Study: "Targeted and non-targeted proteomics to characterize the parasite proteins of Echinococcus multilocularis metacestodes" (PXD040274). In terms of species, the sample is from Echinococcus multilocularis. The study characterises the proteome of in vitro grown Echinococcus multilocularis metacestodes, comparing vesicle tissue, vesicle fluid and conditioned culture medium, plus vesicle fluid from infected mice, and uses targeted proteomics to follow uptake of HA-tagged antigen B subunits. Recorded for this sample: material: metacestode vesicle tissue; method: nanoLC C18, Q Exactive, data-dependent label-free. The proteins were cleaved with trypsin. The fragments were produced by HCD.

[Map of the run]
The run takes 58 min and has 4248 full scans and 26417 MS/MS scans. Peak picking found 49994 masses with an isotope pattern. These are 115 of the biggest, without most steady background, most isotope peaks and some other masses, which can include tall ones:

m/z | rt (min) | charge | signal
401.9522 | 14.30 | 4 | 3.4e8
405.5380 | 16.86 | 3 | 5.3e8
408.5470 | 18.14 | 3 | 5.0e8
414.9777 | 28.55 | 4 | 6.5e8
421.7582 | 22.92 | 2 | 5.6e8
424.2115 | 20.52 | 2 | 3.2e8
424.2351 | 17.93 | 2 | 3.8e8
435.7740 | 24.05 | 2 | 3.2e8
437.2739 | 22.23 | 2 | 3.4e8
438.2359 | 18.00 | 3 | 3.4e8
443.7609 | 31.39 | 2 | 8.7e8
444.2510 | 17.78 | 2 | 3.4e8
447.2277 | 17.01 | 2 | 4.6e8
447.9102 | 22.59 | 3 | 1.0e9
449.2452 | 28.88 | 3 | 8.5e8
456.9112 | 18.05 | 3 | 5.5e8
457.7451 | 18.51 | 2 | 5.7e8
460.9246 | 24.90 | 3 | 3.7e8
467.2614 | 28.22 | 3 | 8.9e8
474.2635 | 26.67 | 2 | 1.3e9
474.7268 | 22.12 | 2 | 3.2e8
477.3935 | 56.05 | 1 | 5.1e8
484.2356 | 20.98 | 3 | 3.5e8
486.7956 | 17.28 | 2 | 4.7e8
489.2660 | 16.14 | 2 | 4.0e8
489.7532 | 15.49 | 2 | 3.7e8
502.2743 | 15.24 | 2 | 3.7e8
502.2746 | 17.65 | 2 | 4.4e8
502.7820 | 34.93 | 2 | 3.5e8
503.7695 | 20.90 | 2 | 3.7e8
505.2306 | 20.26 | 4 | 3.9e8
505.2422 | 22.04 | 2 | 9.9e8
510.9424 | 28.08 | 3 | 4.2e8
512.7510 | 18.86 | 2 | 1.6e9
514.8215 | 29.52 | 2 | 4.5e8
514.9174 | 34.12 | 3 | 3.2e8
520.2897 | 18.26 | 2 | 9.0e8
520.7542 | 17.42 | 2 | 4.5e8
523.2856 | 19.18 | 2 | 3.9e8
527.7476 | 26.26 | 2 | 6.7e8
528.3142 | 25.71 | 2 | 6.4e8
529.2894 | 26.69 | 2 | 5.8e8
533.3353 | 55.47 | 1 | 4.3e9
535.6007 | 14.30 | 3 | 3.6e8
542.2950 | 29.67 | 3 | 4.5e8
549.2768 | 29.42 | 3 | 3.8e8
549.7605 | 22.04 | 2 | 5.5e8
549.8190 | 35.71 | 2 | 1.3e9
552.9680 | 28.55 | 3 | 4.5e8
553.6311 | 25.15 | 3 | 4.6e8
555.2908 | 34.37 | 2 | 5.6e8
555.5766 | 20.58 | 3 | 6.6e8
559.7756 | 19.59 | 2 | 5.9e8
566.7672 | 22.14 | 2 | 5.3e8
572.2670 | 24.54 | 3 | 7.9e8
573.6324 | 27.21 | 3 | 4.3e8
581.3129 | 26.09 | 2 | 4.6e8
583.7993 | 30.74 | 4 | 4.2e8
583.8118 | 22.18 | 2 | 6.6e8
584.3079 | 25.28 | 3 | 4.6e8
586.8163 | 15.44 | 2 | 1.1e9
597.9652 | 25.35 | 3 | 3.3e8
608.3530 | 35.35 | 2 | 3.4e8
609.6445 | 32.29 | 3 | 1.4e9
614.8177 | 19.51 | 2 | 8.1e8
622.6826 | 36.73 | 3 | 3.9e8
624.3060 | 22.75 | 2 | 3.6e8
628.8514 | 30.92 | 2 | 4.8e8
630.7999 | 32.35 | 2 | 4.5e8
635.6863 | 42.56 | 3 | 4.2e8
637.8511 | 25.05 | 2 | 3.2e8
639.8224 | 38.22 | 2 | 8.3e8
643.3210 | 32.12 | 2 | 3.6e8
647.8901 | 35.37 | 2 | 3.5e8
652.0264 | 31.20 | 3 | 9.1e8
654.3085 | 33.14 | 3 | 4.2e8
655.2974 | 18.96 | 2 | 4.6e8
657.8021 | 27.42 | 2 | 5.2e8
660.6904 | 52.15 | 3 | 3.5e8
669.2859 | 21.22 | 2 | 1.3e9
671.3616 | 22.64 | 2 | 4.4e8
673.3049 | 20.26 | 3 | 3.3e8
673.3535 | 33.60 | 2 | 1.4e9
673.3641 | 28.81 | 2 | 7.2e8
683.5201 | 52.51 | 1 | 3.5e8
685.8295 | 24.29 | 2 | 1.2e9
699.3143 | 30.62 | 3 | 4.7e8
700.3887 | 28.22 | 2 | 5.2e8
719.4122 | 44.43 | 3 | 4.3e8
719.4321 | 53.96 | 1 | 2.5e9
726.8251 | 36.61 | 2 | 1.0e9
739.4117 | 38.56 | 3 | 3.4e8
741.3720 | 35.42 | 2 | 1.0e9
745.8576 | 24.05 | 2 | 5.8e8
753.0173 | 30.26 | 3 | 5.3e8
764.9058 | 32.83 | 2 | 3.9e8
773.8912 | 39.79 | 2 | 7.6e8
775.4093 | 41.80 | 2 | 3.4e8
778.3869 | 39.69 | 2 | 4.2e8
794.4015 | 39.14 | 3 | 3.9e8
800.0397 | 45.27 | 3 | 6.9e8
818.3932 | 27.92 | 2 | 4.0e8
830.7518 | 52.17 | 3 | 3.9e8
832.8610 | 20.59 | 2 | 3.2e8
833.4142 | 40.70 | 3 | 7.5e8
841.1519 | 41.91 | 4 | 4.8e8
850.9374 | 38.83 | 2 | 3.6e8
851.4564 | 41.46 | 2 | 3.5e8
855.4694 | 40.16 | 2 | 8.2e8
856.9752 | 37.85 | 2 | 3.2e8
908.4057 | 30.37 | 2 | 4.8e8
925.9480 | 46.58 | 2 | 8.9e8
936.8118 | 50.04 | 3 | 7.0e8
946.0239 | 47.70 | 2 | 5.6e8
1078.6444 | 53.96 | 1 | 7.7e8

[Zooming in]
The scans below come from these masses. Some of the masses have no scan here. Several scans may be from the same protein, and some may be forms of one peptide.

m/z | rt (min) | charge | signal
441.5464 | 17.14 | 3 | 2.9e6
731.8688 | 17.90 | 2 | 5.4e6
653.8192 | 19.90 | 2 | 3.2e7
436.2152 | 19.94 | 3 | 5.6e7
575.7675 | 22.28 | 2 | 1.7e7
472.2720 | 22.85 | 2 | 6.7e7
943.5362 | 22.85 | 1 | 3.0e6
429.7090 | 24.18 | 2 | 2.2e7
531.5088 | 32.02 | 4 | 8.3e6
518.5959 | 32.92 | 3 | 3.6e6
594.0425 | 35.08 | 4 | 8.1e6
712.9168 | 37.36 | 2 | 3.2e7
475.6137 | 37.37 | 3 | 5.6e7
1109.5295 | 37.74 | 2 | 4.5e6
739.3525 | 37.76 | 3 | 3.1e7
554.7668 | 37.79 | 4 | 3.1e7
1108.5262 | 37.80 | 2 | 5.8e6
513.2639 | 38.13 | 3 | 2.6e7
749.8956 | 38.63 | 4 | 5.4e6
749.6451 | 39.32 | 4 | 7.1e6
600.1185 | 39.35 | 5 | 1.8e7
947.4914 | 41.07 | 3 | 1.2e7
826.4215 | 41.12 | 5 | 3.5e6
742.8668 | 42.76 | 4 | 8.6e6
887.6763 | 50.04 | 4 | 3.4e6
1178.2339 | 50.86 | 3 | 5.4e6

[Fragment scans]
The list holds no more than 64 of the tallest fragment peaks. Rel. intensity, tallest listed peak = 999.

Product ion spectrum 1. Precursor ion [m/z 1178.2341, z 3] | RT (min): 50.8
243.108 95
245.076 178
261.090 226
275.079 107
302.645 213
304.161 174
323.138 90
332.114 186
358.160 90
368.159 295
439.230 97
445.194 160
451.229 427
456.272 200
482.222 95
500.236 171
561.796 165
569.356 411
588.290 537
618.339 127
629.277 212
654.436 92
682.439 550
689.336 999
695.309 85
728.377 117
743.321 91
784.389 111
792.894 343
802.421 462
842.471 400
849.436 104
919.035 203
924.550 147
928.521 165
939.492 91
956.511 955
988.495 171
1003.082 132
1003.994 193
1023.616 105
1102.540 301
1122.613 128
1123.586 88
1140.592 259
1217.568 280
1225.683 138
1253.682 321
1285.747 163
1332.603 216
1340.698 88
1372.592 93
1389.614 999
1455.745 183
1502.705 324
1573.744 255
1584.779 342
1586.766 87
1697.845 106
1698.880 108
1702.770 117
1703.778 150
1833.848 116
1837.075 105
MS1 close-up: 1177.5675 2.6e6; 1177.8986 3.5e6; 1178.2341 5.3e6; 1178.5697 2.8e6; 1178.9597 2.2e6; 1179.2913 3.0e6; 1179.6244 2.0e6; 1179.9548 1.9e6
Ranking:
  RWLLLC[Carbamidomethyl]NPSLSDEIMEALGDDNWITHFER at M+2, confident
From: Alpha-1,4 glucan phosphorylase (EmuJ_000501600, A0A068Y3L6)
Identified fragments:
304.161	y2
451.229	y3
588.290	y4
689.336	y5
802.421	y6
988.495	y7
1102.540	y8
1217.568	y9
1332.603	y10
1389.614	y11
695.309	y11^2+
1502.705	y12
1573.744	y13
1702.770	y14
456.272	b3
569.356	b4
682.439	b5
842.471	b6
956.511	b7
1140.592	b9
1253.682	b10
1340.698	b11
1455.745	b12
728.377	b12^2+
1584.779	b13
792.894	b13^2+
1697.845	b14
849.436	b14^2+
1372.592	y11-17
939.492	b7-17
1123.586	b9-17
561.796	b9-18^2+
618.339	b10-18^2+
784.389	b13-17^2+
928.521	a7
1225.683	a10
245.076	int DE
261.090	int ME
275.079	int C[Carbamidomethyl]N
358.160	int DEI
445.194	int LSDE
500.236	int PSLSD
629.277	int PSLSDE
1703.778	y14 iso1

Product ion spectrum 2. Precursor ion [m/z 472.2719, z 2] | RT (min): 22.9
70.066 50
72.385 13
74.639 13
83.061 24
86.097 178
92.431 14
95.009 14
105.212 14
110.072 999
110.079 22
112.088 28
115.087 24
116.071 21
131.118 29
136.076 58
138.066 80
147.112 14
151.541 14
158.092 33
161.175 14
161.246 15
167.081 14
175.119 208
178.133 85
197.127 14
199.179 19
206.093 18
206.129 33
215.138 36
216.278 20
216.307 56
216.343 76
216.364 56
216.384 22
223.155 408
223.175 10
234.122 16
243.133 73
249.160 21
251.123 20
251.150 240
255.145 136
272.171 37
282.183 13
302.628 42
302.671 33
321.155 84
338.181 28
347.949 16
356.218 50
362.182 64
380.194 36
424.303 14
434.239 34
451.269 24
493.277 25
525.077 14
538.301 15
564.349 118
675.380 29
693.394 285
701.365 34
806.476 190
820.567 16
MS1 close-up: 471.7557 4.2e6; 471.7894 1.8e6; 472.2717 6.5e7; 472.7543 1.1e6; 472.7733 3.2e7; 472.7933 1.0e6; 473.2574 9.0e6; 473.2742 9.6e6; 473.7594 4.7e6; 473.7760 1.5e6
Ranking:
  HLEIIYR, confident
From: Alpha-1,4 glucan phosphorylase (EmuJ_000501600, A0A068Y3L6)
Identified fragments:
175.119	y1
338.181	y2
451.269	y3
564.349	y4
693.394	y5
806.476	y6
251.150	b2
380.194	b3
493.277	b4
158.092	y1-17
321.155	y2-17
434.239	y3-17
675.380	y5-18
362.182	b3-18
223.155	a2
215.138	int LE-28
243.133	int LE
356.218	int LEI
86.097	imm. L/I
110.072	imm. H
112.088	imm. R-17
136.076	imm. Y

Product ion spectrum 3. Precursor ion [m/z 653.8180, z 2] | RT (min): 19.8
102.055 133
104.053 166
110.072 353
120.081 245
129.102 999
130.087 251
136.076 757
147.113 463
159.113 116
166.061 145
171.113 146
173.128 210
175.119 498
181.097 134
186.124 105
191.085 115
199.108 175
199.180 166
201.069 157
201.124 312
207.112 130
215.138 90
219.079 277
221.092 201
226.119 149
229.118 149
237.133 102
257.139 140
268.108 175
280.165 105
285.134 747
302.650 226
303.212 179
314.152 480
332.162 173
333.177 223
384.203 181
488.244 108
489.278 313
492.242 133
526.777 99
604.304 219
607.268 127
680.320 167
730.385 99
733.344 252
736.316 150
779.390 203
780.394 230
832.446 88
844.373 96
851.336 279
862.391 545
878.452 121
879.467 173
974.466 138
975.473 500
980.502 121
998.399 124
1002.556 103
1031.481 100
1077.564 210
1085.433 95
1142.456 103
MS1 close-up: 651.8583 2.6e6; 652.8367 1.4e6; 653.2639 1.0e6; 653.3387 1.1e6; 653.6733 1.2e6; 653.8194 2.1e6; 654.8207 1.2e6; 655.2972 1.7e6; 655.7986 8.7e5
Ranking:
  MSIIEEDGEKR, confident
From: Alpha-1,4 glucan phosphorylase (EmuJ_000501600, A0A068Y3L6)
Identified fragments:
175.119	y1
303.212	y2
489.278	y4
604.304	y5
733.344	y6
862.391	y7
975.473	y8
488.244	y8^2+
219.079	b2
332.162	b3
844.373	y7-18
201.069	b2-18
314.152	b3-18
191.085	a2
102.055	imm. E
104.053	imm. M

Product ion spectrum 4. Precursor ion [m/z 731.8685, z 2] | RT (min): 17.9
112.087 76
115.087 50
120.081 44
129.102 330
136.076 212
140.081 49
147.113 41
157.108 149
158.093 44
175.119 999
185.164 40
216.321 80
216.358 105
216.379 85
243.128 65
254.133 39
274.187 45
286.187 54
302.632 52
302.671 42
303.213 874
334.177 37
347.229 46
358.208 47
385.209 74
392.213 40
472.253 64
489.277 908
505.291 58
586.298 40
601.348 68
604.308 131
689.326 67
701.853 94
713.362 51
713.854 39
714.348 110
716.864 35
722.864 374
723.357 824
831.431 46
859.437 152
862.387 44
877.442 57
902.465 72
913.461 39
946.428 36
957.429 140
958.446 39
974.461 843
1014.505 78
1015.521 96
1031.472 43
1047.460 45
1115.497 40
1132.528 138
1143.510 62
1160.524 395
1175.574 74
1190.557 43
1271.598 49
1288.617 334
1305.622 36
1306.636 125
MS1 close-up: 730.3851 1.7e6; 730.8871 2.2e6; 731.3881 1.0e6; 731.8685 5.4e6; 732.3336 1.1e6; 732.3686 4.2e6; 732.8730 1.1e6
Relative to scan 3, the neutral mass is about 156.10 Da heavier. Shared peaks include that scan's y1, y2, y4, y5 and y7.
Ranking:
  RMSIIEEDGEKR, confident
From: Alpha-1,4 glucan phosphorylase (EmuJ_000501600, A0A068Y3L6)
Identified fragments:
175.119	y1
303.213	y2
489.277	y4
604.308	y5
862.387	y7
1306.636	y11
601.348	b5
859.437	b7
974.461	b8
1031.472	b9
1160.524	b10
1288.617	b11
157.108	y1-18
158.093	y1-17
286.187	y2-17
472.253	y4-17
586.298	y5-18
958.446	y8-17
713.362	b6-17
957.429	b8-17
1271.598	b11-17
1132.528	a10
722.864	precursor-18^2+
723.357	precursor-17^2+
112.087	imm. R-17

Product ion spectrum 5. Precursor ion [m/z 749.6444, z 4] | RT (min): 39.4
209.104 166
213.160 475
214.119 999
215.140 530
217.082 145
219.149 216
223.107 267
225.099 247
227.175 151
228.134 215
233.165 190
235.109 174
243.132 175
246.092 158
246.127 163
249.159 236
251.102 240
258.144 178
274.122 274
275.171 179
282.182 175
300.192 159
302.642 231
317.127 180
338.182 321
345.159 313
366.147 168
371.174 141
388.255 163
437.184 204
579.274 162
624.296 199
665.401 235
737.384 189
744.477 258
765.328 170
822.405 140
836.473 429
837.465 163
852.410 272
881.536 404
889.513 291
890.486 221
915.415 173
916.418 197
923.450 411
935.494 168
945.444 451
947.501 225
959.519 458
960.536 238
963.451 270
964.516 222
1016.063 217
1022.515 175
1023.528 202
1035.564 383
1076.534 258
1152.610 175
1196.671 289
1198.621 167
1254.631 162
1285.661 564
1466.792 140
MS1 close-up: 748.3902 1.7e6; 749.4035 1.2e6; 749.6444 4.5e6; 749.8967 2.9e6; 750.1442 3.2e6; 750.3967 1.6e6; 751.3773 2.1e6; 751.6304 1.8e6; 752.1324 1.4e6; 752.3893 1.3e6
Ranking:
  VNMAYLC[Carbamidomethyl]IIGSHAVNGVSEVHTNILKR, fairly confident
From: Alpha-1,4 glucan phosphorylase (EmuJ_000501600, A0A068Y3L6)
Identified fragments:
744.477	y6
881.536	y7
1196.671	y10
1466.792	y13
959.519	y18^2+
1016.063	y19^2+
1152.610	y21^2+
214.119	b2
345.159	b3
822.405	b15^2+
258.144	int IGS
317.127	int NMA
338.182	int VHT
366.147	int MAY
437.184	int YLC[Carbamidomethyl]

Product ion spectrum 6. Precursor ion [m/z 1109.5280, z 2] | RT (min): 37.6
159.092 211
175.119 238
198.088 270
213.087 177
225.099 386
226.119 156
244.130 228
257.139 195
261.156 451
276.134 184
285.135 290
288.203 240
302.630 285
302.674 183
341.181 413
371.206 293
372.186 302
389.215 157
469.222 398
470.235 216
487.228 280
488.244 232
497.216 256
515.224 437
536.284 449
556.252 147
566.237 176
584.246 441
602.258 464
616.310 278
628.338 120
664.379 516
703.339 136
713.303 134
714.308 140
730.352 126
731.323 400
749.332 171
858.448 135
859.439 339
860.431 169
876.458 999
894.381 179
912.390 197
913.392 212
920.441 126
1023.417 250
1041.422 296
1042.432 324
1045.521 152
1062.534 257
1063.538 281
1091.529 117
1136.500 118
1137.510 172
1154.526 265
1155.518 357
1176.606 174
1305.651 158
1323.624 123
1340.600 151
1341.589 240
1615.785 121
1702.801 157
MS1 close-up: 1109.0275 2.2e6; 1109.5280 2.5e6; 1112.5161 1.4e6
Ranking:
  ETFHSFYELWPDKFQNK at M+2, confident
From: Alpha-1,4 glucan phosphorylase (EmuJ_000501600, A0A068Y3L6)
Identified fragments:
261.156	y2
389.215	y3
536.284	y4
664.379	y5
876.458	y7
1062.534	y8
515.224	b4
602.258	b5
749.332	b6
912.390	b7
1041.422	b8
1154.526	b9
1340.600	b10
244.130	y2-17
371.206	y3-18
372.186	y3-17
858.448	y7-18
859.439	y7-17
1045.521	y8-17
213.087	b2-18
497.216	b4-18
584.246	b5-18
731.323	b6-18
894.381	b7-18
1023.417	b8-18
1136.500	b9-18
487.228	a4
225.099	int HS
257.139	int FH-28
276.134	int FQ
285.135	int FH
341.181	int PDK
616.310	int PDKFQ
730.352	int PDKFQN
159.092	imm. W
913.392	b7 iso1
1042.432	b8 iso1
1063.538	y8 iso1
1137.510	b9-18 iso1

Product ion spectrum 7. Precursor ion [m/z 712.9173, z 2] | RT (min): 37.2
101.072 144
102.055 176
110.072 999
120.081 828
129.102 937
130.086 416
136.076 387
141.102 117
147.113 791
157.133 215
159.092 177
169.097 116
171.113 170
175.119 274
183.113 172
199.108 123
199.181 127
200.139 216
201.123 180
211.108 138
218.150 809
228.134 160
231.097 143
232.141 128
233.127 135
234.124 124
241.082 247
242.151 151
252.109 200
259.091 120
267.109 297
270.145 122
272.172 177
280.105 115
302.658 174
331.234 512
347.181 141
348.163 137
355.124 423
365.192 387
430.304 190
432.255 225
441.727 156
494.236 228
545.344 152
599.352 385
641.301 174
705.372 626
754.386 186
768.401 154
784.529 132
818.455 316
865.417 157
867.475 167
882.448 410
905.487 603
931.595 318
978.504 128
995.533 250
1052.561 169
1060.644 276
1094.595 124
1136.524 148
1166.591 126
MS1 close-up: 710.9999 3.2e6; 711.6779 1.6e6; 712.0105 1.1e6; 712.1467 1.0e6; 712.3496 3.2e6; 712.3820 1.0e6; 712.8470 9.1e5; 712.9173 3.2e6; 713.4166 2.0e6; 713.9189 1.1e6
Ranking:
  INHEFLQLVLAK, confident
From: Alpha-1,4 glucan phosphorylase (EmuJ_000501600, A0A068Y3L6)
Identified fragments:
147.113	y1
218.150	y2
331.234	y3
430.304	y4
784.529	y7
931.595	y8
1060.644	y9
599.352	y10^2+
228.134	b2
365.192	b3
494.236	b4
641.301	b5
754.386	b6
882.448	b7
441.727	b7^2+
995.533	b8
1094.595	b9
129.102	y1-18
130.086	y1-17
201.123	y2-17
211.108	b2-17
347.181	b3-18
348.163	b3-17
865.417	b7-17
978.504	b8-17
200.139	a2
242.151	int LQ
252.109	int NH
267.109	int HE
101.072	imm. Q
102.055	imm. E
110.072	imm. H
120.081	imm. F

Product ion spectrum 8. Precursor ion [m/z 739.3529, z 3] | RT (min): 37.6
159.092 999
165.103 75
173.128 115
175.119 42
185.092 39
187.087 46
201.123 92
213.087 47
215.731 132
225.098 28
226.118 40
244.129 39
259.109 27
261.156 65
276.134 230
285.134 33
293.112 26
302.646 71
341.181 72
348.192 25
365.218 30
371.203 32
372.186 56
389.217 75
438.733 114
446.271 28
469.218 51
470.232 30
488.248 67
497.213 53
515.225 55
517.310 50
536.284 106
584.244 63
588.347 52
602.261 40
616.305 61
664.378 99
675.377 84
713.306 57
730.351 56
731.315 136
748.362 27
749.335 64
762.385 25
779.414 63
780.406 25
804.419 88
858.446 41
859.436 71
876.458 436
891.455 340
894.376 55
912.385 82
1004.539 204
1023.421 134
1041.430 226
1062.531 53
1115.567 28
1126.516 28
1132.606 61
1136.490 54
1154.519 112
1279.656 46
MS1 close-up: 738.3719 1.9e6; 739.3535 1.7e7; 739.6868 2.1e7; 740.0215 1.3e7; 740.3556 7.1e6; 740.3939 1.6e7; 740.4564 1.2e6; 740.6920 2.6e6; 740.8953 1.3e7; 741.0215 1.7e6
Ranking:
  ETFHSFYELWPDKFQNK, confident
From: Alpha-1,4 glucan phosphorylase (EmuJ_000501600, A0A068Y3L6)
Identified fragments:
261.156	y2
389.217	y3
536.284	y4
664.378	y5
779.414	y6
876.458	y7
438.733	y7^2+
1062.531	y8
515.225	b4
602.261	b5
749.335	b6
912.385	b7
1041.430	b8
1154.519	b9
244.129	y2-17
371.203	y3-18
372.186	y3-17
762.385	y6-17
858.446	y7-18
859.436	y7-17
213.087	b2-18
497.213	b4-18
584.244	b5-18
731.315	b6-18
894.376	b7-18
1023.421	b8-18
1136.490	b9-18
1126.516	a9
225.098	int HS
276.134	int FQ
285.134	int FH
293.112	int YE
341.181	int PDK
488.248	int PDKF
616.305	int PDKFQ
730.351	int PDKFQN
159.092	imm. W

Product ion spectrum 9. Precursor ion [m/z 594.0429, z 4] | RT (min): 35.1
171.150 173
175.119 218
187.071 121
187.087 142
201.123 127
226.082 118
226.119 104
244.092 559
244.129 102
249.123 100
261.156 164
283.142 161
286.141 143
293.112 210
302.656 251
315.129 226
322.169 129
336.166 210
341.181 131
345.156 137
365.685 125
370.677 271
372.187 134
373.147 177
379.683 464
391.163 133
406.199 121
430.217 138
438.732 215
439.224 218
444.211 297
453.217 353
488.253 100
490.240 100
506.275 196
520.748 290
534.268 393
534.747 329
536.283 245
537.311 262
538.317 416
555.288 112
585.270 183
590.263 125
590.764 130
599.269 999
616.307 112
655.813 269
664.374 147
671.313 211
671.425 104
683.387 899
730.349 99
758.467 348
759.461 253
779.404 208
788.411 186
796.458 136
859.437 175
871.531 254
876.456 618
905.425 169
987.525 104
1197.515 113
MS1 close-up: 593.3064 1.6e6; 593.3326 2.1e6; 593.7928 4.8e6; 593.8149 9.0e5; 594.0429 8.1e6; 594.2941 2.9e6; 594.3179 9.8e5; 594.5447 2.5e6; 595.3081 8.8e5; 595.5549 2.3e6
Ranking:
  RETFHSFYELWPDKFQNK at M+1, confident
From: Alpha-1,4 glucan phosphorylase (EmuJ_000501600, A0A068Y3L6)
Identified fragments:
261.156	y2
536.283	y4
664.374	y5
779.404	y6
876.456	y7
438.732	y7^2+
534.268	b4
336.166	b5^2+
379.683	b6^2+
905.425	b7
453.217	b7^2+
534.747	b8^2+
599.269	b9^2+
655.813	b10^2+
244.129	y2-17
372.187	y3-17
859.437	y7-17
430.217	y7-17^2+
370.677	b6-18^2+
444.211	b7-18^2+
590.263	b9-18^2+
506.275	a4
249.123	int TF
293.112	int YE
341.181	int PDK
406.199	int YEL
488.253	int PDKF
616.307	int PDKFQ
730.349	int PDKFQN
590.764	b9-18^2+ iso1

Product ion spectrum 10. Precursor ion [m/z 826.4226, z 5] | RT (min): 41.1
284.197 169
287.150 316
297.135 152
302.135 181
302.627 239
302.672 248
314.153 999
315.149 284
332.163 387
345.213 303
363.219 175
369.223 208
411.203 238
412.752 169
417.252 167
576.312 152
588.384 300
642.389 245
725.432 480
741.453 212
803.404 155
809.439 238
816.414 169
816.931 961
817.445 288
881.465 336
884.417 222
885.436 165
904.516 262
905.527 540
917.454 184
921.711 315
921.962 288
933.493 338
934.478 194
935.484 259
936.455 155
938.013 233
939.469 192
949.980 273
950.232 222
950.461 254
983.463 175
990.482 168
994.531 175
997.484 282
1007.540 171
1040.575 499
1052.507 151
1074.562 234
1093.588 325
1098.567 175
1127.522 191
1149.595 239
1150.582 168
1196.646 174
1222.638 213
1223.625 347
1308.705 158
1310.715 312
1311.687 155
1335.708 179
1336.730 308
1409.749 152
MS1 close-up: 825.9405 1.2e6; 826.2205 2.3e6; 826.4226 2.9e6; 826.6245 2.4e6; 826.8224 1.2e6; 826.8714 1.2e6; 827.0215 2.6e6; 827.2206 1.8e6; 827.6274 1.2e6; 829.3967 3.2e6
Ranking:
  MSIIEEDGEKRVNMAYLC[Carbamidomethyl]IIGSHAVNGVSEVHTNILK at M+1, fairly confident
From: Alpha-1,4 glucan phosphorylase (EmuJ_000501600, A0A068Y3L6)
Identified fragments:
725.432	y6
363.219	y6^2+
412.752	y7^2+
1040.575	y9
1310.715	y12
809.439	y15^2+
881.465	y17^2+
938.013	y18^2+
1074.562	y20^2+
332.163	b3
990.482	b17^2+
314.153	b3-18
284.197	int IIG

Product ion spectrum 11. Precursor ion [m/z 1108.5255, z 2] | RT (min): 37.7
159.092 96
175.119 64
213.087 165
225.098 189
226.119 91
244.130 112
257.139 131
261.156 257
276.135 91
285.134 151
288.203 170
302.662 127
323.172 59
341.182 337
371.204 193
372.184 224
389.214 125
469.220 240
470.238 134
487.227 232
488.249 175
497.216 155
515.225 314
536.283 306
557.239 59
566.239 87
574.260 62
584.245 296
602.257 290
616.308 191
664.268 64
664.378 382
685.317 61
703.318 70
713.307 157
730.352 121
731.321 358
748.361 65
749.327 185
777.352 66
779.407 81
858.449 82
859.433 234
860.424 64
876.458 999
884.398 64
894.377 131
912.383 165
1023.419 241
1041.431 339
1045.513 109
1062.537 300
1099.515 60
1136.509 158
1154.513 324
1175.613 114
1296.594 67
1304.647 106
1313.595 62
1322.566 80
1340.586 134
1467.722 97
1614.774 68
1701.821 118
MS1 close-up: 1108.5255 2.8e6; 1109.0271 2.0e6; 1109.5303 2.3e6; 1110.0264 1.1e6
Same neutral mass as scan 8, at another charge and at about the same time. Shared peaks include that scan's b9, y2, y3, y4, y5, y6, y7 and y8.
Ranking:
  ETFHSFYELWPDKFQNK, confident
From: Alpha-1,4 glucan phosphorylase (EmuJ_000501600, A0A068Y3L6)
Identified fragments:
261.156	y2
389.214	y3
536.283	y4
664.378	y5
779.407	y6
876.458	y7
1062.537	y8
1175.613	y9
1467.722	y11
1701.821	y13
515.225	b4
602.257	b5
749.327	b6
912.383	b7
1041.431	b8
1154.513	b9
1340.586	b10
244.130	y2-17
371.204	y3-18
372.184	y3-17
858.449	y7-18
859.433	y7-17
1045.513	y8-17
213.087	b2-18
497.216	b4-18
584.245	b5-18
731.321	b6-18
894.377	b7-18
1023.419	b8-18
1136.509	b9-18
487.227	a4
574.260	a5
884.398	a7
1099.515	precursor-18^2+
225.098	int HS
257.139	int FH-28
276.135	int FQ
285.134	int FH
341.182	int PDK
488.249	int PDKF
616.308	int PDKFQ
730.352	int PDKFQN
159.092	imm. W

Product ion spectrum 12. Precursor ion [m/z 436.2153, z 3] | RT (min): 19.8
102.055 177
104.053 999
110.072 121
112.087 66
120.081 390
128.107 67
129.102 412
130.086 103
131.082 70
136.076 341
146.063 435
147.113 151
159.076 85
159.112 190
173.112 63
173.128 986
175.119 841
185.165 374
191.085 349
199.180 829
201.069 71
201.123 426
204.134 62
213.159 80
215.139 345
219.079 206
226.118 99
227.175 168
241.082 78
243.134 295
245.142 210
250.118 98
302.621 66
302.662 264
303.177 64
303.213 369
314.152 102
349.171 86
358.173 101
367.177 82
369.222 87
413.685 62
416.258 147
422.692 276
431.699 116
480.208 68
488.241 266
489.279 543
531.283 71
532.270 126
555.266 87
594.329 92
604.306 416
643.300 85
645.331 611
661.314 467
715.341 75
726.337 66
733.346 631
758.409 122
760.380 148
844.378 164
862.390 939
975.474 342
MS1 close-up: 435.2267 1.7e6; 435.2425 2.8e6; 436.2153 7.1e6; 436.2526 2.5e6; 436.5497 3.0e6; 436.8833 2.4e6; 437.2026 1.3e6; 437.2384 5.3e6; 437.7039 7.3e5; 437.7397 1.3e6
The same neutral mass as scan 3, at another charge and at about the same time. Recurring here: scan 3's y1, y2, y4, y5, y6, y7, y8 and y8^2+.
Ranking:
  MSIIEEDGEKR, confident
From: Alpha-1,4 glucan phosphorylase (EmuJ_000501600, A0A068Y3L6)
Identified fragments:
175.119	y1
303.213	y2
489.279	y4
245.142	y4^2+
604.306	y5
733.346	y6
367.177	y6^2+
862.390	y7
431.699	y7^2+
975.474	y8
488.241	y8^2+
219.079	b2
715.341	y6-18
358.173	y6-18^2+
844.378	y7-18
422.692	y7-18^2+
201.069	b2-18
314.152	b3-18
191.085	a2
173.128	int SI-28
199.180	int II-28
201.123	int SI
215.139	int IE-28
227.175	int II
243.134	int IE
102.055	imm. E
104.053	imm. M
112.087	imm. R-17

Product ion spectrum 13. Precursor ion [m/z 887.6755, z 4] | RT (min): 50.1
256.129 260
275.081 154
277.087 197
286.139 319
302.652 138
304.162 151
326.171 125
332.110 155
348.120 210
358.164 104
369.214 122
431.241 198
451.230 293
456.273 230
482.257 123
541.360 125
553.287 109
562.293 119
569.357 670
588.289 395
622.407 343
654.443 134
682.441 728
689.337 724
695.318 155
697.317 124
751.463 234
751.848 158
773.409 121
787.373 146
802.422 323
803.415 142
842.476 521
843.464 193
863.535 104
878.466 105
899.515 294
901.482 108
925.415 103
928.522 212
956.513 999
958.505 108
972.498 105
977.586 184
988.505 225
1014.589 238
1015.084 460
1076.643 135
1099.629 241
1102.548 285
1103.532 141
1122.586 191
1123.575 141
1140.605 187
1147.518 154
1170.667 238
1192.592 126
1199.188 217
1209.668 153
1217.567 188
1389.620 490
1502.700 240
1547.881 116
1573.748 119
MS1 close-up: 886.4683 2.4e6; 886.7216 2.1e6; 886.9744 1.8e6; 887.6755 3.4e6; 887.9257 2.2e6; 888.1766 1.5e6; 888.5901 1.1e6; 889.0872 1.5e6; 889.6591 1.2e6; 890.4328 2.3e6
Ranking:
  RWLLLC[Carbamidomethyl]NPSLSDEIM[Oxidation]EALGDDNWITHFER at M+1, confident
From: Alpha-1,4 glucan phosphorylase (EmuJ_000501600, A0A068Y3L6)
Identified fragments:
304.162	y2
451.230	y3
588.289	y4
689.337	y5
802.422	y6
988.505	y7
1102.548	y8
1217.567	y9
1389.620	y11
695.318	y11^2+
1502.700	y12
751.848	y12^2+
1573.748	y13
787.373	y13^2+
925.415	y15^2+
1147.518	y19^2+
456.273	b3
569.357	b4
682.441	b5
842.476	b6
956.513	b7
1140.605	b9
286.139	y4-17^2+
1122.586	b9-18
1123.575	b9-17
562.293	b9-17^2+
541.360	a4
654.443	a5
928.522	a7
275.081	int C[Carbamidomethyl]N
277.087	int M[Oxidation]E
332.110	int SDE
348.120	int M[Oxidation]EA
358.164	int DEI

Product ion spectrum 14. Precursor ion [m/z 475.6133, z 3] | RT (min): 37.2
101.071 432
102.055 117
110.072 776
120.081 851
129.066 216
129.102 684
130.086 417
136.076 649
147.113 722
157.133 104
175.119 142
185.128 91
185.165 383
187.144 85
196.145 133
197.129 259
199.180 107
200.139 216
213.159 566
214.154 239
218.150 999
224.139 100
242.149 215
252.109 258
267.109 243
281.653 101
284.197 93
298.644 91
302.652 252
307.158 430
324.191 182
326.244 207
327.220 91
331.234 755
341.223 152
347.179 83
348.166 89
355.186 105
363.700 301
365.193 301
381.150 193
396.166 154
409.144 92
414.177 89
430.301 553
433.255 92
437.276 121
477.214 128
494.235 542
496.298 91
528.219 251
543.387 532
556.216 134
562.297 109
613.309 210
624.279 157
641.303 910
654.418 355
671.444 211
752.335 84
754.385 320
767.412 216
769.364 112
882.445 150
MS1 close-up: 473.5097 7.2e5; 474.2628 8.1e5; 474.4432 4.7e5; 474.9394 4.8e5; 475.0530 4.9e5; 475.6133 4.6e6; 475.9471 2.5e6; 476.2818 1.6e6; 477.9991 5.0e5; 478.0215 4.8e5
The same neutral mass as scan 7, at another charge and at about the same time. Recurring here: that scan's b4, b5, b6, b7, y1, y2, y3 and y4.
Ranking:
  INHEFLQLVLAK, confident
From: Alpha-1,4 glucan phosphorylase (EmuJ_000501600, A0A068Y3L6)
Identified fragments:
147.113	y1
218.150	y2
331.234	y3
430.301	y4
543.387	y5
671.444	y6
365.193	b3
494.235	b4
641.303	b5
754.385	b6
882.445	b7
129.102	y1-18
130.086	y1-17
654.418	y6-17
347.179	b3-18
348.166	b3-17
624.279	b5-17
200.139	a2
613.309	a5
157.133	int LA-28
185.128	int LA
185.165	int LV-28
213.159	int LV
214.154	int LQ-28
242.149	int LQ
252.109	int NH
267.109	int HE
284.197	int VLA
326.244	int LVL
381.150	int NHE
396.166	int HEF-18
414.177	int HEF
528.219	int NHEF
101.071	imm. Q
102.055	imm. E
110.072	imm. H
120.081	imm. F

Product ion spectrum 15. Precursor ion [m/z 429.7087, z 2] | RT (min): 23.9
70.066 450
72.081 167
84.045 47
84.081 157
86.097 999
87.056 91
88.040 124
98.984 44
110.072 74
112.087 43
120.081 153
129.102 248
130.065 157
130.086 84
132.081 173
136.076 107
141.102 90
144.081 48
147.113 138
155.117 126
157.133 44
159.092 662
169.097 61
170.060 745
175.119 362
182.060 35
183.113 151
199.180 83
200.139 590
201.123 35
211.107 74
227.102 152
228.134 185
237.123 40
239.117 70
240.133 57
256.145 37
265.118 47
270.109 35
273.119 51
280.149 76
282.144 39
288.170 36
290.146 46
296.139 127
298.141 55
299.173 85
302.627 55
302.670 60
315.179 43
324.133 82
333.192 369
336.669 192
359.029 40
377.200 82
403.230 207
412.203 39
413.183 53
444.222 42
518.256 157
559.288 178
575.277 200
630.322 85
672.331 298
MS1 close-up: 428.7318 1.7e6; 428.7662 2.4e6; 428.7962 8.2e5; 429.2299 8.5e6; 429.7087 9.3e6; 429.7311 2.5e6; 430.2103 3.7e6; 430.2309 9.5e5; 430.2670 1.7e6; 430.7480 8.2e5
Ranking:
  WPGDLDR, confident
From: Alpha-1,4 glucan phosphorylase (EmuJ_000501600, A0A068Y3L6)
Identified fragments:
175.119	y1
290.146	y2
403.230	y3
518.256	y4
575.277	y5
672.331	y6
336.669	y6^2+
273.119	y2-17
256.145	a2
270.109	int PGD
70.066	imm. P
86.097	imm. L/I
88.040	imm. D
112.087	imm. R-17
159.092	imm. W

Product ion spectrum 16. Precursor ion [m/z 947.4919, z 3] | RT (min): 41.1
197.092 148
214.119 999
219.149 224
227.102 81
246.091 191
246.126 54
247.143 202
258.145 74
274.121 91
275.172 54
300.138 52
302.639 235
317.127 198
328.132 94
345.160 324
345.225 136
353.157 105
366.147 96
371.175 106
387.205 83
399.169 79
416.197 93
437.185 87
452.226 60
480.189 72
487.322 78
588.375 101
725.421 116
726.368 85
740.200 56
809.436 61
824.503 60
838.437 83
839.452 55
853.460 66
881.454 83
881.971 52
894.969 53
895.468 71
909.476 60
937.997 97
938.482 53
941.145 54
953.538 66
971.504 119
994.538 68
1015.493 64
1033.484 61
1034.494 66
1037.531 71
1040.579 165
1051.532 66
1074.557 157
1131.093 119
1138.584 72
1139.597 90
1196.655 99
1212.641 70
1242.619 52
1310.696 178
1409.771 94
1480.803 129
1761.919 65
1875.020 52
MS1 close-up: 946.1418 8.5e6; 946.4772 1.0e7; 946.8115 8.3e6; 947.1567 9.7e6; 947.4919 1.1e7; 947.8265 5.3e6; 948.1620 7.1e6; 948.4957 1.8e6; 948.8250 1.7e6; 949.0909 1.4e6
Ranking:
  VNMAYLC[Carbamidomethyl]IIGSHAVNGVSEVHTNILK at M+1, confident
From: Alpha-1,4 glucan phosphorylase (EmuJ_000501600, A0A068Y3L6)
Identified fragments:
487.322	y4
588.375	y5
725.421	y6
824.503	y7
953.538	y8
1040.579	y9
1196.655	y11
1310.696	y12
1409.771	y13
1480.803	y14
809.436	y15^2+
1761.919	y17
881.454	y17^2+
1875.020	y18
937.997	y18^2+
994.538	y19^2+
1074.557	y20^2+
1131.093	y21^2+
1212.641	y22^2+
214.119	b2
345.160	b3
416.197	b4
197.092	b2-17
328.132	b3-17
399.169	b4-17
941.145	precursor-18^3+
246.091	int NM
246.126	int LC[Carbamidomethyl]-28
258.145	int IGS
274.121	int LC[Carbamidomethyl]
317.127	int NMA
353.157	int HTN
366.147	int MAY
387.205	int LC[Carbamidomethyl]I
437.185	int YLC[Carbamidomethyl]
452.226	int VHTN
480.189	int NMAY

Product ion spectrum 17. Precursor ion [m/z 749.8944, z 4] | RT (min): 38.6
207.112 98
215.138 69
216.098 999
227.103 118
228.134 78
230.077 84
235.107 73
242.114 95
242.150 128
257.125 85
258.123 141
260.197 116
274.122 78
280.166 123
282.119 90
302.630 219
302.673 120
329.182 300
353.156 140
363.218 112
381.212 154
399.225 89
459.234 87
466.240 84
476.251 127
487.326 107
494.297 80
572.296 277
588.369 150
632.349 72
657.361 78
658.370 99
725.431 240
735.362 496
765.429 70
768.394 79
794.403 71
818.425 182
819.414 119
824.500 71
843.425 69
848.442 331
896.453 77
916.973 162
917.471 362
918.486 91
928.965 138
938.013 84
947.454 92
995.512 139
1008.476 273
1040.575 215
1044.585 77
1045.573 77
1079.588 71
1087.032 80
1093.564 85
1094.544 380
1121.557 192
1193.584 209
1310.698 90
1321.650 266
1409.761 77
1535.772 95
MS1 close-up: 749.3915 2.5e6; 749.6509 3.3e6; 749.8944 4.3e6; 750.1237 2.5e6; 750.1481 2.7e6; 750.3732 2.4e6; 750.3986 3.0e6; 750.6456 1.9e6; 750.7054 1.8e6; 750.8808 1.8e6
Ranking:
  RVNMAYLC[Carbamidomethyl]IIGSHAVNGVSEVHTNILK at M+1, confident
From: Alpha-1,4 glucan phosphorylase (EmuJ_000501600, A0A068Y3L6)
Identified fragments:
260.197	y2
487.326	y4
588.369	y5
725.431	y6
363.218	y6^2+
824.500	y7
1040.575	y9
1310.698	y12
1409.761	y13
938.013	y18^2+
572.296	b5
735.362	b6
848.442	b7
1008.476	b8
1121.557	b9
843.425	b15^2+
928.965	b17^2+
1093.564	a9
282.119	int GSH
329.182	int TNI
353.156	int HTN
466.240	int HTNI

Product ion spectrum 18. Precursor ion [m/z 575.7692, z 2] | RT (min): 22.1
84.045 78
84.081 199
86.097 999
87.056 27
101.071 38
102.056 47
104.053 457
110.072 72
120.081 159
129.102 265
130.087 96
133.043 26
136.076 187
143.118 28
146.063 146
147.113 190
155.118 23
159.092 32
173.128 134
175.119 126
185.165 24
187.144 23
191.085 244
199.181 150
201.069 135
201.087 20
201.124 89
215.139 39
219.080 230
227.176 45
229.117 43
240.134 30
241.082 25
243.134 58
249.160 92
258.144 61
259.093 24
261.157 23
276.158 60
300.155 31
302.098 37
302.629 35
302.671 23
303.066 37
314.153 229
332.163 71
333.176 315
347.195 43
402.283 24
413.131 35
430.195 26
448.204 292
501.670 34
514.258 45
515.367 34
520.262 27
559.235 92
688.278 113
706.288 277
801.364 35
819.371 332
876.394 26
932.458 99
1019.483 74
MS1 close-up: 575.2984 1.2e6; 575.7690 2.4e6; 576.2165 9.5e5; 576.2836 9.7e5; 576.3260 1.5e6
Relative to scan 3, this peptide measures about 156.10 Da lighter. Recurring here: that scan's b2 and b3. Moved by the same mass: that scan's y2 to 147.113 (y1 here), y4 to 333.176 (y3 here), y5 to 448.204 (y4 here), y7 to 706.288 (y6 here), y8 to 819.371 (y7 here).
Ranking:
  MSIIEEDGEK, confident
From: Alpha-1,4 glucan phosphorylase (EmuJ_000501600, A0A068Y3L6)
Identified fragments:
147.113	y1
276.158	y2
333.176	y3
448.204	y4
706.288	y6
819.371	y7
932.458	y8
1019.483	y9
219.080	b2
332.163	b3
129.102	y1-18
130.087	y1-17
258.144	y2-18
430.195	y4-18
559.235	y5-18
688.278	y6-18
801.364	y7-18
201.069	b2-18
314.153	b3-18
191.085	a2
173.128	int SI-28
199.181	int II-28
201.124	int SI
215.139	int IE-28
227.176	int II
241.082	int EE-18
243.134	int IE
259.093	int EE
302.098	int EDG
84.045	imm. E-18
84.081	imm. K-17
86.097	imm. L/I
102.056	imm. E
104.053	imm. M

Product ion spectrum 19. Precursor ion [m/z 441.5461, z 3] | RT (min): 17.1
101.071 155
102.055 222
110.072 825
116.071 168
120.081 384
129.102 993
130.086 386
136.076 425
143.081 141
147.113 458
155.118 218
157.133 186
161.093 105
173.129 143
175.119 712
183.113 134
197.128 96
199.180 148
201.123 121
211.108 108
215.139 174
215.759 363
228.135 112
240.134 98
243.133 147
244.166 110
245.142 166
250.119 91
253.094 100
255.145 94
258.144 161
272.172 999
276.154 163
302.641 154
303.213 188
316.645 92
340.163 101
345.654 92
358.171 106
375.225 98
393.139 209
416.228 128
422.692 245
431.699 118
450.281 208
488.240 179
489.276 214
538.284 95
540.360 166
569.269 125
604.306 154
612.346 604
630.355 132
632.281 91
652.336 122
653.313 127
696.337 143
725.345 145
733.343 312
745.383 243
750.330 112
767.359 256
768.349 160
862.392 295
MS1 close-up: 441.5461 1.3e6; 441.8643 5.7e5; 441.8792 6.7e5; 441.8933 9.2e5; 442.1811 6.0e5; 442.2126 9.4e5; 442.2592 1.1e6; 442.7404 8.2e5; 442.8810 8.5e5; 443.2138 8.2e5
Relative to scan 12, the neutral mass is about 15.99 Da heavier. The peaks in common include that scan's y2, y4, y4^2+, y5, y6, y7, y7^2+ and y8^2+.
Ranking:
  M[Oxidation]SIIEEDGEKR, confident
From: Alpha-1,4 glucan phosphorylase (EmuJ_000501600, A0A068Y3L6)
Identified fragments:
175.119	y1
303.213	y2
489.276	y4
245.142	y4^2+
604.306	y5
733.343	y6
862.392	y7
431.699	y7^2+
488.240	y8^2+
358.171	y6-18^2+
422.692	y7-18^2+
102.055	imm. E
Probably co-isolated: INDYVEK (2+, m/z 440.72): y1 147.113, b2 228.135, y2 276.154, y3 375.225, y4 538.284, y5 653.313, y6 767.359

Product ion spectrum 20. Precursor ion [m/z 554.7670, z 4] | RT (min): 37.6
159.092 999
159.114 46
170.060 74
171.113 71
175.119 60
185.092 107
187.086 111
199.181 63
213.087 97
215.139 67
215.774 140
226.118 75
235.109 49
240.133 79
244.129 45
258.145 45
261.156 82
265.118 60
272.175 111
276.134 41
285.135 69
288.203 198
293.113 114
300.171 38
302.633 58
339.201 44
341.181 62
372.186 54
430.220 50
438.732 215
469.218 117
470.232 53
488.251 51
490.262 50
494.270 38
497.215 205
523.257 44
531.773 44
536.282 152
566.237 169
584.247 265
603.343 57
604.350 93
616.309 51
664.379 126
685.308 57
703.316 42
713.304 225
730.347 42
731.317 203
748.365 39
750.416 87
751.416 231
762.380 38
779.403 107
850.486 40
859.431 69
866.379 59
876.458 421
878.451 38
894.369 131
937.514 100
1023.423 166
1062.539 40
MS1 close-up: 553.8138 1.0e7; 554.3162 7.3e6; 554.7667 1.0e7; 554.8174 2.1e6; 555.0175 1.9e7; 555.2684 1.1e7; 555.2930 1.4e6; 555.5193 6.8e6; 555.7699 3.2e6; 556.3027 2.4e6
The same neutral mass as scan 8, in a different charge state and at about the same time. Shared peaks include scan 8's y2, y4, y5, y6, y7, y7^2+ and y8.
Ranking:
  ETFHSFYELWPDKFQNK, fairly confident
From: Alpha-1,4 glucan phosphorylase (EmuJ_000501600, A0A068Y3L6)
Identified fragments:
261.156	y2
536.282	y4
664.379	y5
779.403	y6
876.458	y7
438.732	y7^2+
1062.539	y8
531.773	y8^2+
244.129	y2-17
372.186	y3-17
762.380	y6-17
859.431	y7-17
430.220	y7-17^2+
523.257	y8-17^2+
213.087	b2-18
497.215	b4-18
584.247	b5-18
731.317	b6-18
1023.423	b8-18
235.109	int SF
265.118	int YE-28
272.175	int LW-28
276.134	int FQ
285.135	int FH
293.113	int YE
300.171	int LW
341.181	int PDK
488.251	int PDKF
616.309	int PDKFQ
159.092	imm. W

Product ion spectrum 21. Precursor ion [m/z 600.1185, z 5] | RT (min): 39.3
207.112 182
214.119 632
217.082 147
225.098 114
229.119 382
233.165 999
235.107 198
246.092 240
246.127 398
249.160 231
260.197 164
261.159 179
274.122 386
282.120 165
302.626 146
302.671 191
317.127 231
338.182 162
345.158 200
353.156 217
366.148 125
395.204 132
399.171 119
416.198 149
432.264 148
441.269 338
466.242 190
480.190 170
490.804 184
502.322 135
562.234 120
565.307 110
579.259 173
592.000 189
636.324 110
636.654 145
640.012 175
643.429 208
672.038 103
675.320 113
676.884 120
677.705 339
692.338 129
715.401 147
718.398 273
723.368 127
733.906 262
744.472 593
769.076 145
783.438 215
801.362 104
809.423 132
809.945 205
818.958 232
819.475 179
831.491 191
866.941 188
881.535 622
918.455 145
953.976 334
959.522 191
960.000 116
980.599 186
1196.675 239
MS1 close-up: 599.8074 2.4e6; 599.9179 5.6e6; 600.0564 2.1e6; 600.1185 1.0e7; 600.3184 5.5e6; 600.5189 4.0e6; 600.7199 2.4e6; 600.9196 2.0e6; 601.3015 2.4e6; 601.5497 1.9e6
Ranking:
  VNMAYLC[Carbamidomethyl]IIGSHAVNGVSEVHTNILKR at M+1, confident
From: Alpha-1,4 glucan phosphorylase (EmuJ_000501600, A0A068Y3L6)
Identified fragments:
643.429	y5
744.472	y6
881.535	y7
441.269	y7^2+
980.599	y8
490.804	y8^2+
1196.675	y10
676.884	y12^2+
733.906	y13^2+
783.438	y14^2+
818.958	y15^2+
592.000	y16^3+
959.522	y18^2+
640.012	y18^3+
677.705	y19^3+
715.401	y20^3+
214.119	b2
345.158	b3
416.198	b4
579.259	b5
692.338	b6
432.264	y7-18^2+
809.945	y15-18^2+
399.171	b4-17
562.234	b5-17
675.320	b6-17
207.112	int AY-28
217.082	int SE
225.098	int SH
229.119	int EV
235.107	int AY
246.092	int NM
246.127	int LC[Carbamidomethyl]-28
274.122	int LC[Carbamidomethyl]
282.120	int GSH
317.127	int NMA
338.182	int VHT
353.156	int HTN
366.148	int MAY
395.204	int IGSH
466.242	int HTNI
480.190	int NMAY

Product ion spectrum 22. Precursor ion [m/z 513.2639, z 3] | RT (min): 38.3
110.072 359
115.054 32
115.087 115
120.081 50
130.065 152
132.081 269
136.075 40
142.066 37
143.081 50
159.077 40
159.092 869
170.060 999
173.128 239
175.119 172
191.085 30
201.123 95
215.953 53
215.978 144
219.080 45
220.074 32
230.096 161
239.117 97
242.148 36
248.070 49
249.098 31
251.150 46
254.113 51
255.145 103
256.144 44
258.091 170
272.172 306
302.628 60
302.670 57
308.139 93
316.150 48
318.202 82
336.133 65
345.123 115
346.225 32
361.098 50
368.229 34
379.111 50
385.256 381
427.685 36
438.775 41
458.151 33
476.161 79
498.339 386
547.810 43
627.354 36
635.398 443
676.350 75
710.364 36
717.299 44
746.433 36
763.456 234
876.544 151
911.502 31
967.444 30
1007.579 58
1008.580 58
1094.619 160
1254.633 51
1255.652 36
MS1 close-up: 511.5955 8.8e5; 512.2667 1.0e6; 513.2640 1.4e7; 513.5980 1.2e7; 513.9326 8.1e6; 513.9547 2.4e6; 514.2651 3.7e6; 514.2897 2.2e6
Ranking:
  WPC[Carbamidomethyl]SMLQHILPR, confident
From: Alpha-1,4 glucan phosphorylase (EmuJ_000501600, A0A068Y3L6)
Identified fragments:
175.119	y1
272.172	y2
385.256	y3
498.339	y4
635.398	y5
318.202	y5^2+
763.456	y6
876.544	y7
438.775	y7^2+
1007.579	y8
1094.619	y9
547.810	y9^2+
1254.633	y10
676.350	y11^2+
255.145	y2-17
368.229	y3-17
746.433	y6-17
256.144	a2
191.085	int SM-28
219.080	int SM
220.074	int C[Carbamidomethyl]S-28
230.096	int PC[Carbamidomethyl]-28
242.148	int LQ
248.070	int C[Carbamidomethyl]S
251.150	int HI
258.091	int PC[Carbamidomethyl]
345.123	int PC[Carbamidomethyl]S
361.098	int C[Carbamidomethyl]SM-18
379.111	int C[Carbamidomethyl]SM
476.161	int PC[Carbamidomethyl]SM
110.072	imm. H
159.092	imm. W
1008.580	y8 iso1

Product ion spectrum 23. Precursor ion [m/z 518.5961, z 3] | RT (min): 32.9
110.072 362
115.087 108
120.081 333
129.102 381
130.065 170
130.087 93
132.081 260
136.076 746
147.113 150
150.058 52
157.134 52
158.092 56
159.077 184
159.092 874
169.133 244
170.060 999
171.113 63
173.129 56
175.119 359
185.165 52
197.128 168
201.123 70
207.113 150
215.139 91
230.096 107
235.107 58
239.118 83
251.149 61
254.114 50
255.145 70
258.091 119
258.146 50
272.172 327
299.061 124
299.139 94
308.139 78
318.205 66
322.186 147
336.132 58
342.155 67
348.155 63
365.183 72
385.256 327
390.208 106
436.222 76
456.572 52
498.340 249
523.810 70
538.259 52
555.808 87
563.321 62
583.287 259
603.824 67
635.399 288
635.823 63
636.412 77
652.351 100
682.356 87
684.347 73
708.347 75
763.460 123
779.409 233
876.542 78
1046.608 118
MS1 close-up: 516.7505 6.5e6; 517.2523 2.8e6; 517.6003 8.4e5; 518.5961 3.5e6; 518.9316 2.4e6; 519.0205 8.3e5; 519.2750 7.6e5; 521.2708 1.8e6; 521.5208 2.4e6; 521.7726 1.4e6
Against scan 22, this peptide measures about 16.00 Da heavier. Shared peaks include that scan's y1, y2, y3, y4, y5, y5^2+, y6 and y7. Moved by the same mass, divided by the ion's charge: that scan's y9^2+ to 555.808, y11^2+ to 684.347.
Ranking:
  WPC[Carbamidomethyl]SM[Oxidation]LQHILPR, confident
From: Alpha-1,4 glucan phosphorylase (EmuJ_000501600, A0A068Y3L6)
Identified fragments:
175.119	y1
272.172	y2
385.256	y3
498.340	y4
635.399	y5
318.205	y5^2+
763.460	y6
876.542	y7
555.808	y9^2+
635.823	y10^2+
684.347	y11^2+
456.572	y11^3+
158.092	y1-17
255.145	y2-17
1046.608	y9-64
523.810	y9-64^2+
603.824	y10-64^2+
652.351	y11-64^2+
110.072	imm. H
159.092	imm. W

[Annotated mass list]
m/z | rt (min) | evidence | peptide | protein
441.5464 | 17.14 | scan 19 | M[Oxidation]SIIEEDGEKR | Alpha-1,4 glucan phosphorylase (A0A068Y3L6)
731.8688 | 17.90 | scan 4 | RMSIIEEDGEKR | Alpha-1,4 glucan phosphorylase (A0A068Y3L6)
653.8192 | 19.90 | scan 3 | MSIIEEDGEKR | Alpha-1,4 glucan phosphorylase (A0A068Y3L6)
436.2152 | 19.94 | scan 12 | MSIIEEDGEKR | Alpha-1,4 glucan phosphorylase (A0A068Y3L6)
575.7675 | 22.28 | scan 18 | MSIIEEDGEK | Alpha-1,4 glucan phosphorylase (A0A068Y3L6)
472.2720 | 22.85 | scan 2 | HLEIIYR | Alpha-1,4 glucan phosphorylase (A0A068Y3L6)
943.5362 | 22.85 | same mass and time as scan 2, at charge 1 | HLEIIYR | Alpha-1,4 glucan phosphorylase (A0A068Y3L6)
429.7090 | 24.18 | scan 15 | WPGDLDR | Alpha-1,4 glucan phosphorylase (A0A068Y3L6)
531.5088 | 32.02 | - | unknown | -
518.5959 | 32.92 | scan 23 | WPC[Carbamidomethyl]SM[Oxidation]LQHILPR | Alpha-1,4 glucan phosphorylase (A0A068Y3L6)
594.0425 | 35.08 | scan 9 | RETFHSFYELWPDKFQNK at M+1 | Alpha-1,4 glucan phosphorylase (A0A068Y3L6)
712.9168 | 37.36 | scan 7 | INHEFLQLVLAK | Alpha-1,4 glucan phosphorylase (A0A068Y3L6)
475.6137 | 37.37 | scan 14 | INHEFLQLVLAK | Alpha-1,4 glucan phosphorylase (A0A068Y3L6)
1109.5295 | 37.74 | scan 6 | ETFHSFYELWPDKFQNK at M+2 | Alpha-1,4 glucan phosphorylase (A0A068Y3L6)
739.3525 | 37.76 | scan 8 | ETFHSFYELWPDKFQNK | Alpha-1,4 glucan phosphorylase (A0A068Y3L6)
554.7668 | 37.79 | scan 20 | ETFHSFYELWPDKFQNK | Alpha-1,4 glucan phosphorylase (A0A068Y3L6)
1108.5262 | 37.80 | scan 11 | ETFHSFYELWPDKFQNK | Alpha-1,4 glucan phosphorylase (A0A068Y3L6)
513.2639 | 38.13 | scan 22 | WPC[Carbamidomethyl]SMLQHILPR | Alpha-1,4 glucan phosphorylase (A0A068Y3L6)
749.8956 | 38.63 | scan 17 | RVNMAYLC[Carbamidomethyl]IIGSHAVNGVSEVHTNILK at M+1 | Alpha-1,4 glucan phosphorylase (A0A068Y3L6)
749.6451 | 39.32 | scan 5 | VNMAYLC[Carbamidomethyl]IIGSHAVNGVSEVHTNILKR | Alpha-1,4 glucan phosphorylase (A0A068Y3L6)
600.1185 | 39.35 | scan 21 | VNMAYLC[Carbamidomethyl]IIGSHAVNGVSEVHTNILKR at M+1 | Alpha-1,4 glucan phosphorylase (A0A068Y3L6)
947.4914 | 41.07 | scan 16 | VNMAYLC[Carbamidomethyl]IIGSHAVNGVSEVHTNILK at M+1 | Alpha-1,4 glucan phosphorylase (A0A068Y3L6)
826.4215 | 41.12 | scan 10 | MSIIEEDGEKRVNMAYLC[Carbamidomethyl]IIGSHAVNGVSEVHTNILK at M+1 | Alpha-1,4 glucan phosphorylase (A0A068Y3L6)
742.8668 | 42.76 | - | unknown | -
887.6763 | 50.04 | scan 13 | RWLLLC[Carbamidomethyl]NPSLSDEIM[Oxidation]EALGDDNWITHFER at M+1 | Alpha-1,4 glucan phosphorylase (A0A068Y3L6)
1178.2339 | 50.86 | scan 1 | RWLLLC[Carbamidomethyl]NPSLSDEIMEALGDDNWITHFER at M+2 | Alpha-1,4 glucan phosphorylase (A0A068Y3L6)

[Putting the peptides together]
- Scans 1, 2, 3, 4, 5, 6, 7, 8, 9, 10, 11, 12, 13, 14, 15, 16, 17, 18, 19, 20, 21, 22 and 23: 14 peptides of Alpha-1,4 glucan phosphorylase (EmuJ_000501600, A0A068Y3L6). These scans cover residues 384-421, 424-479 and 487-515 of its 852 residues.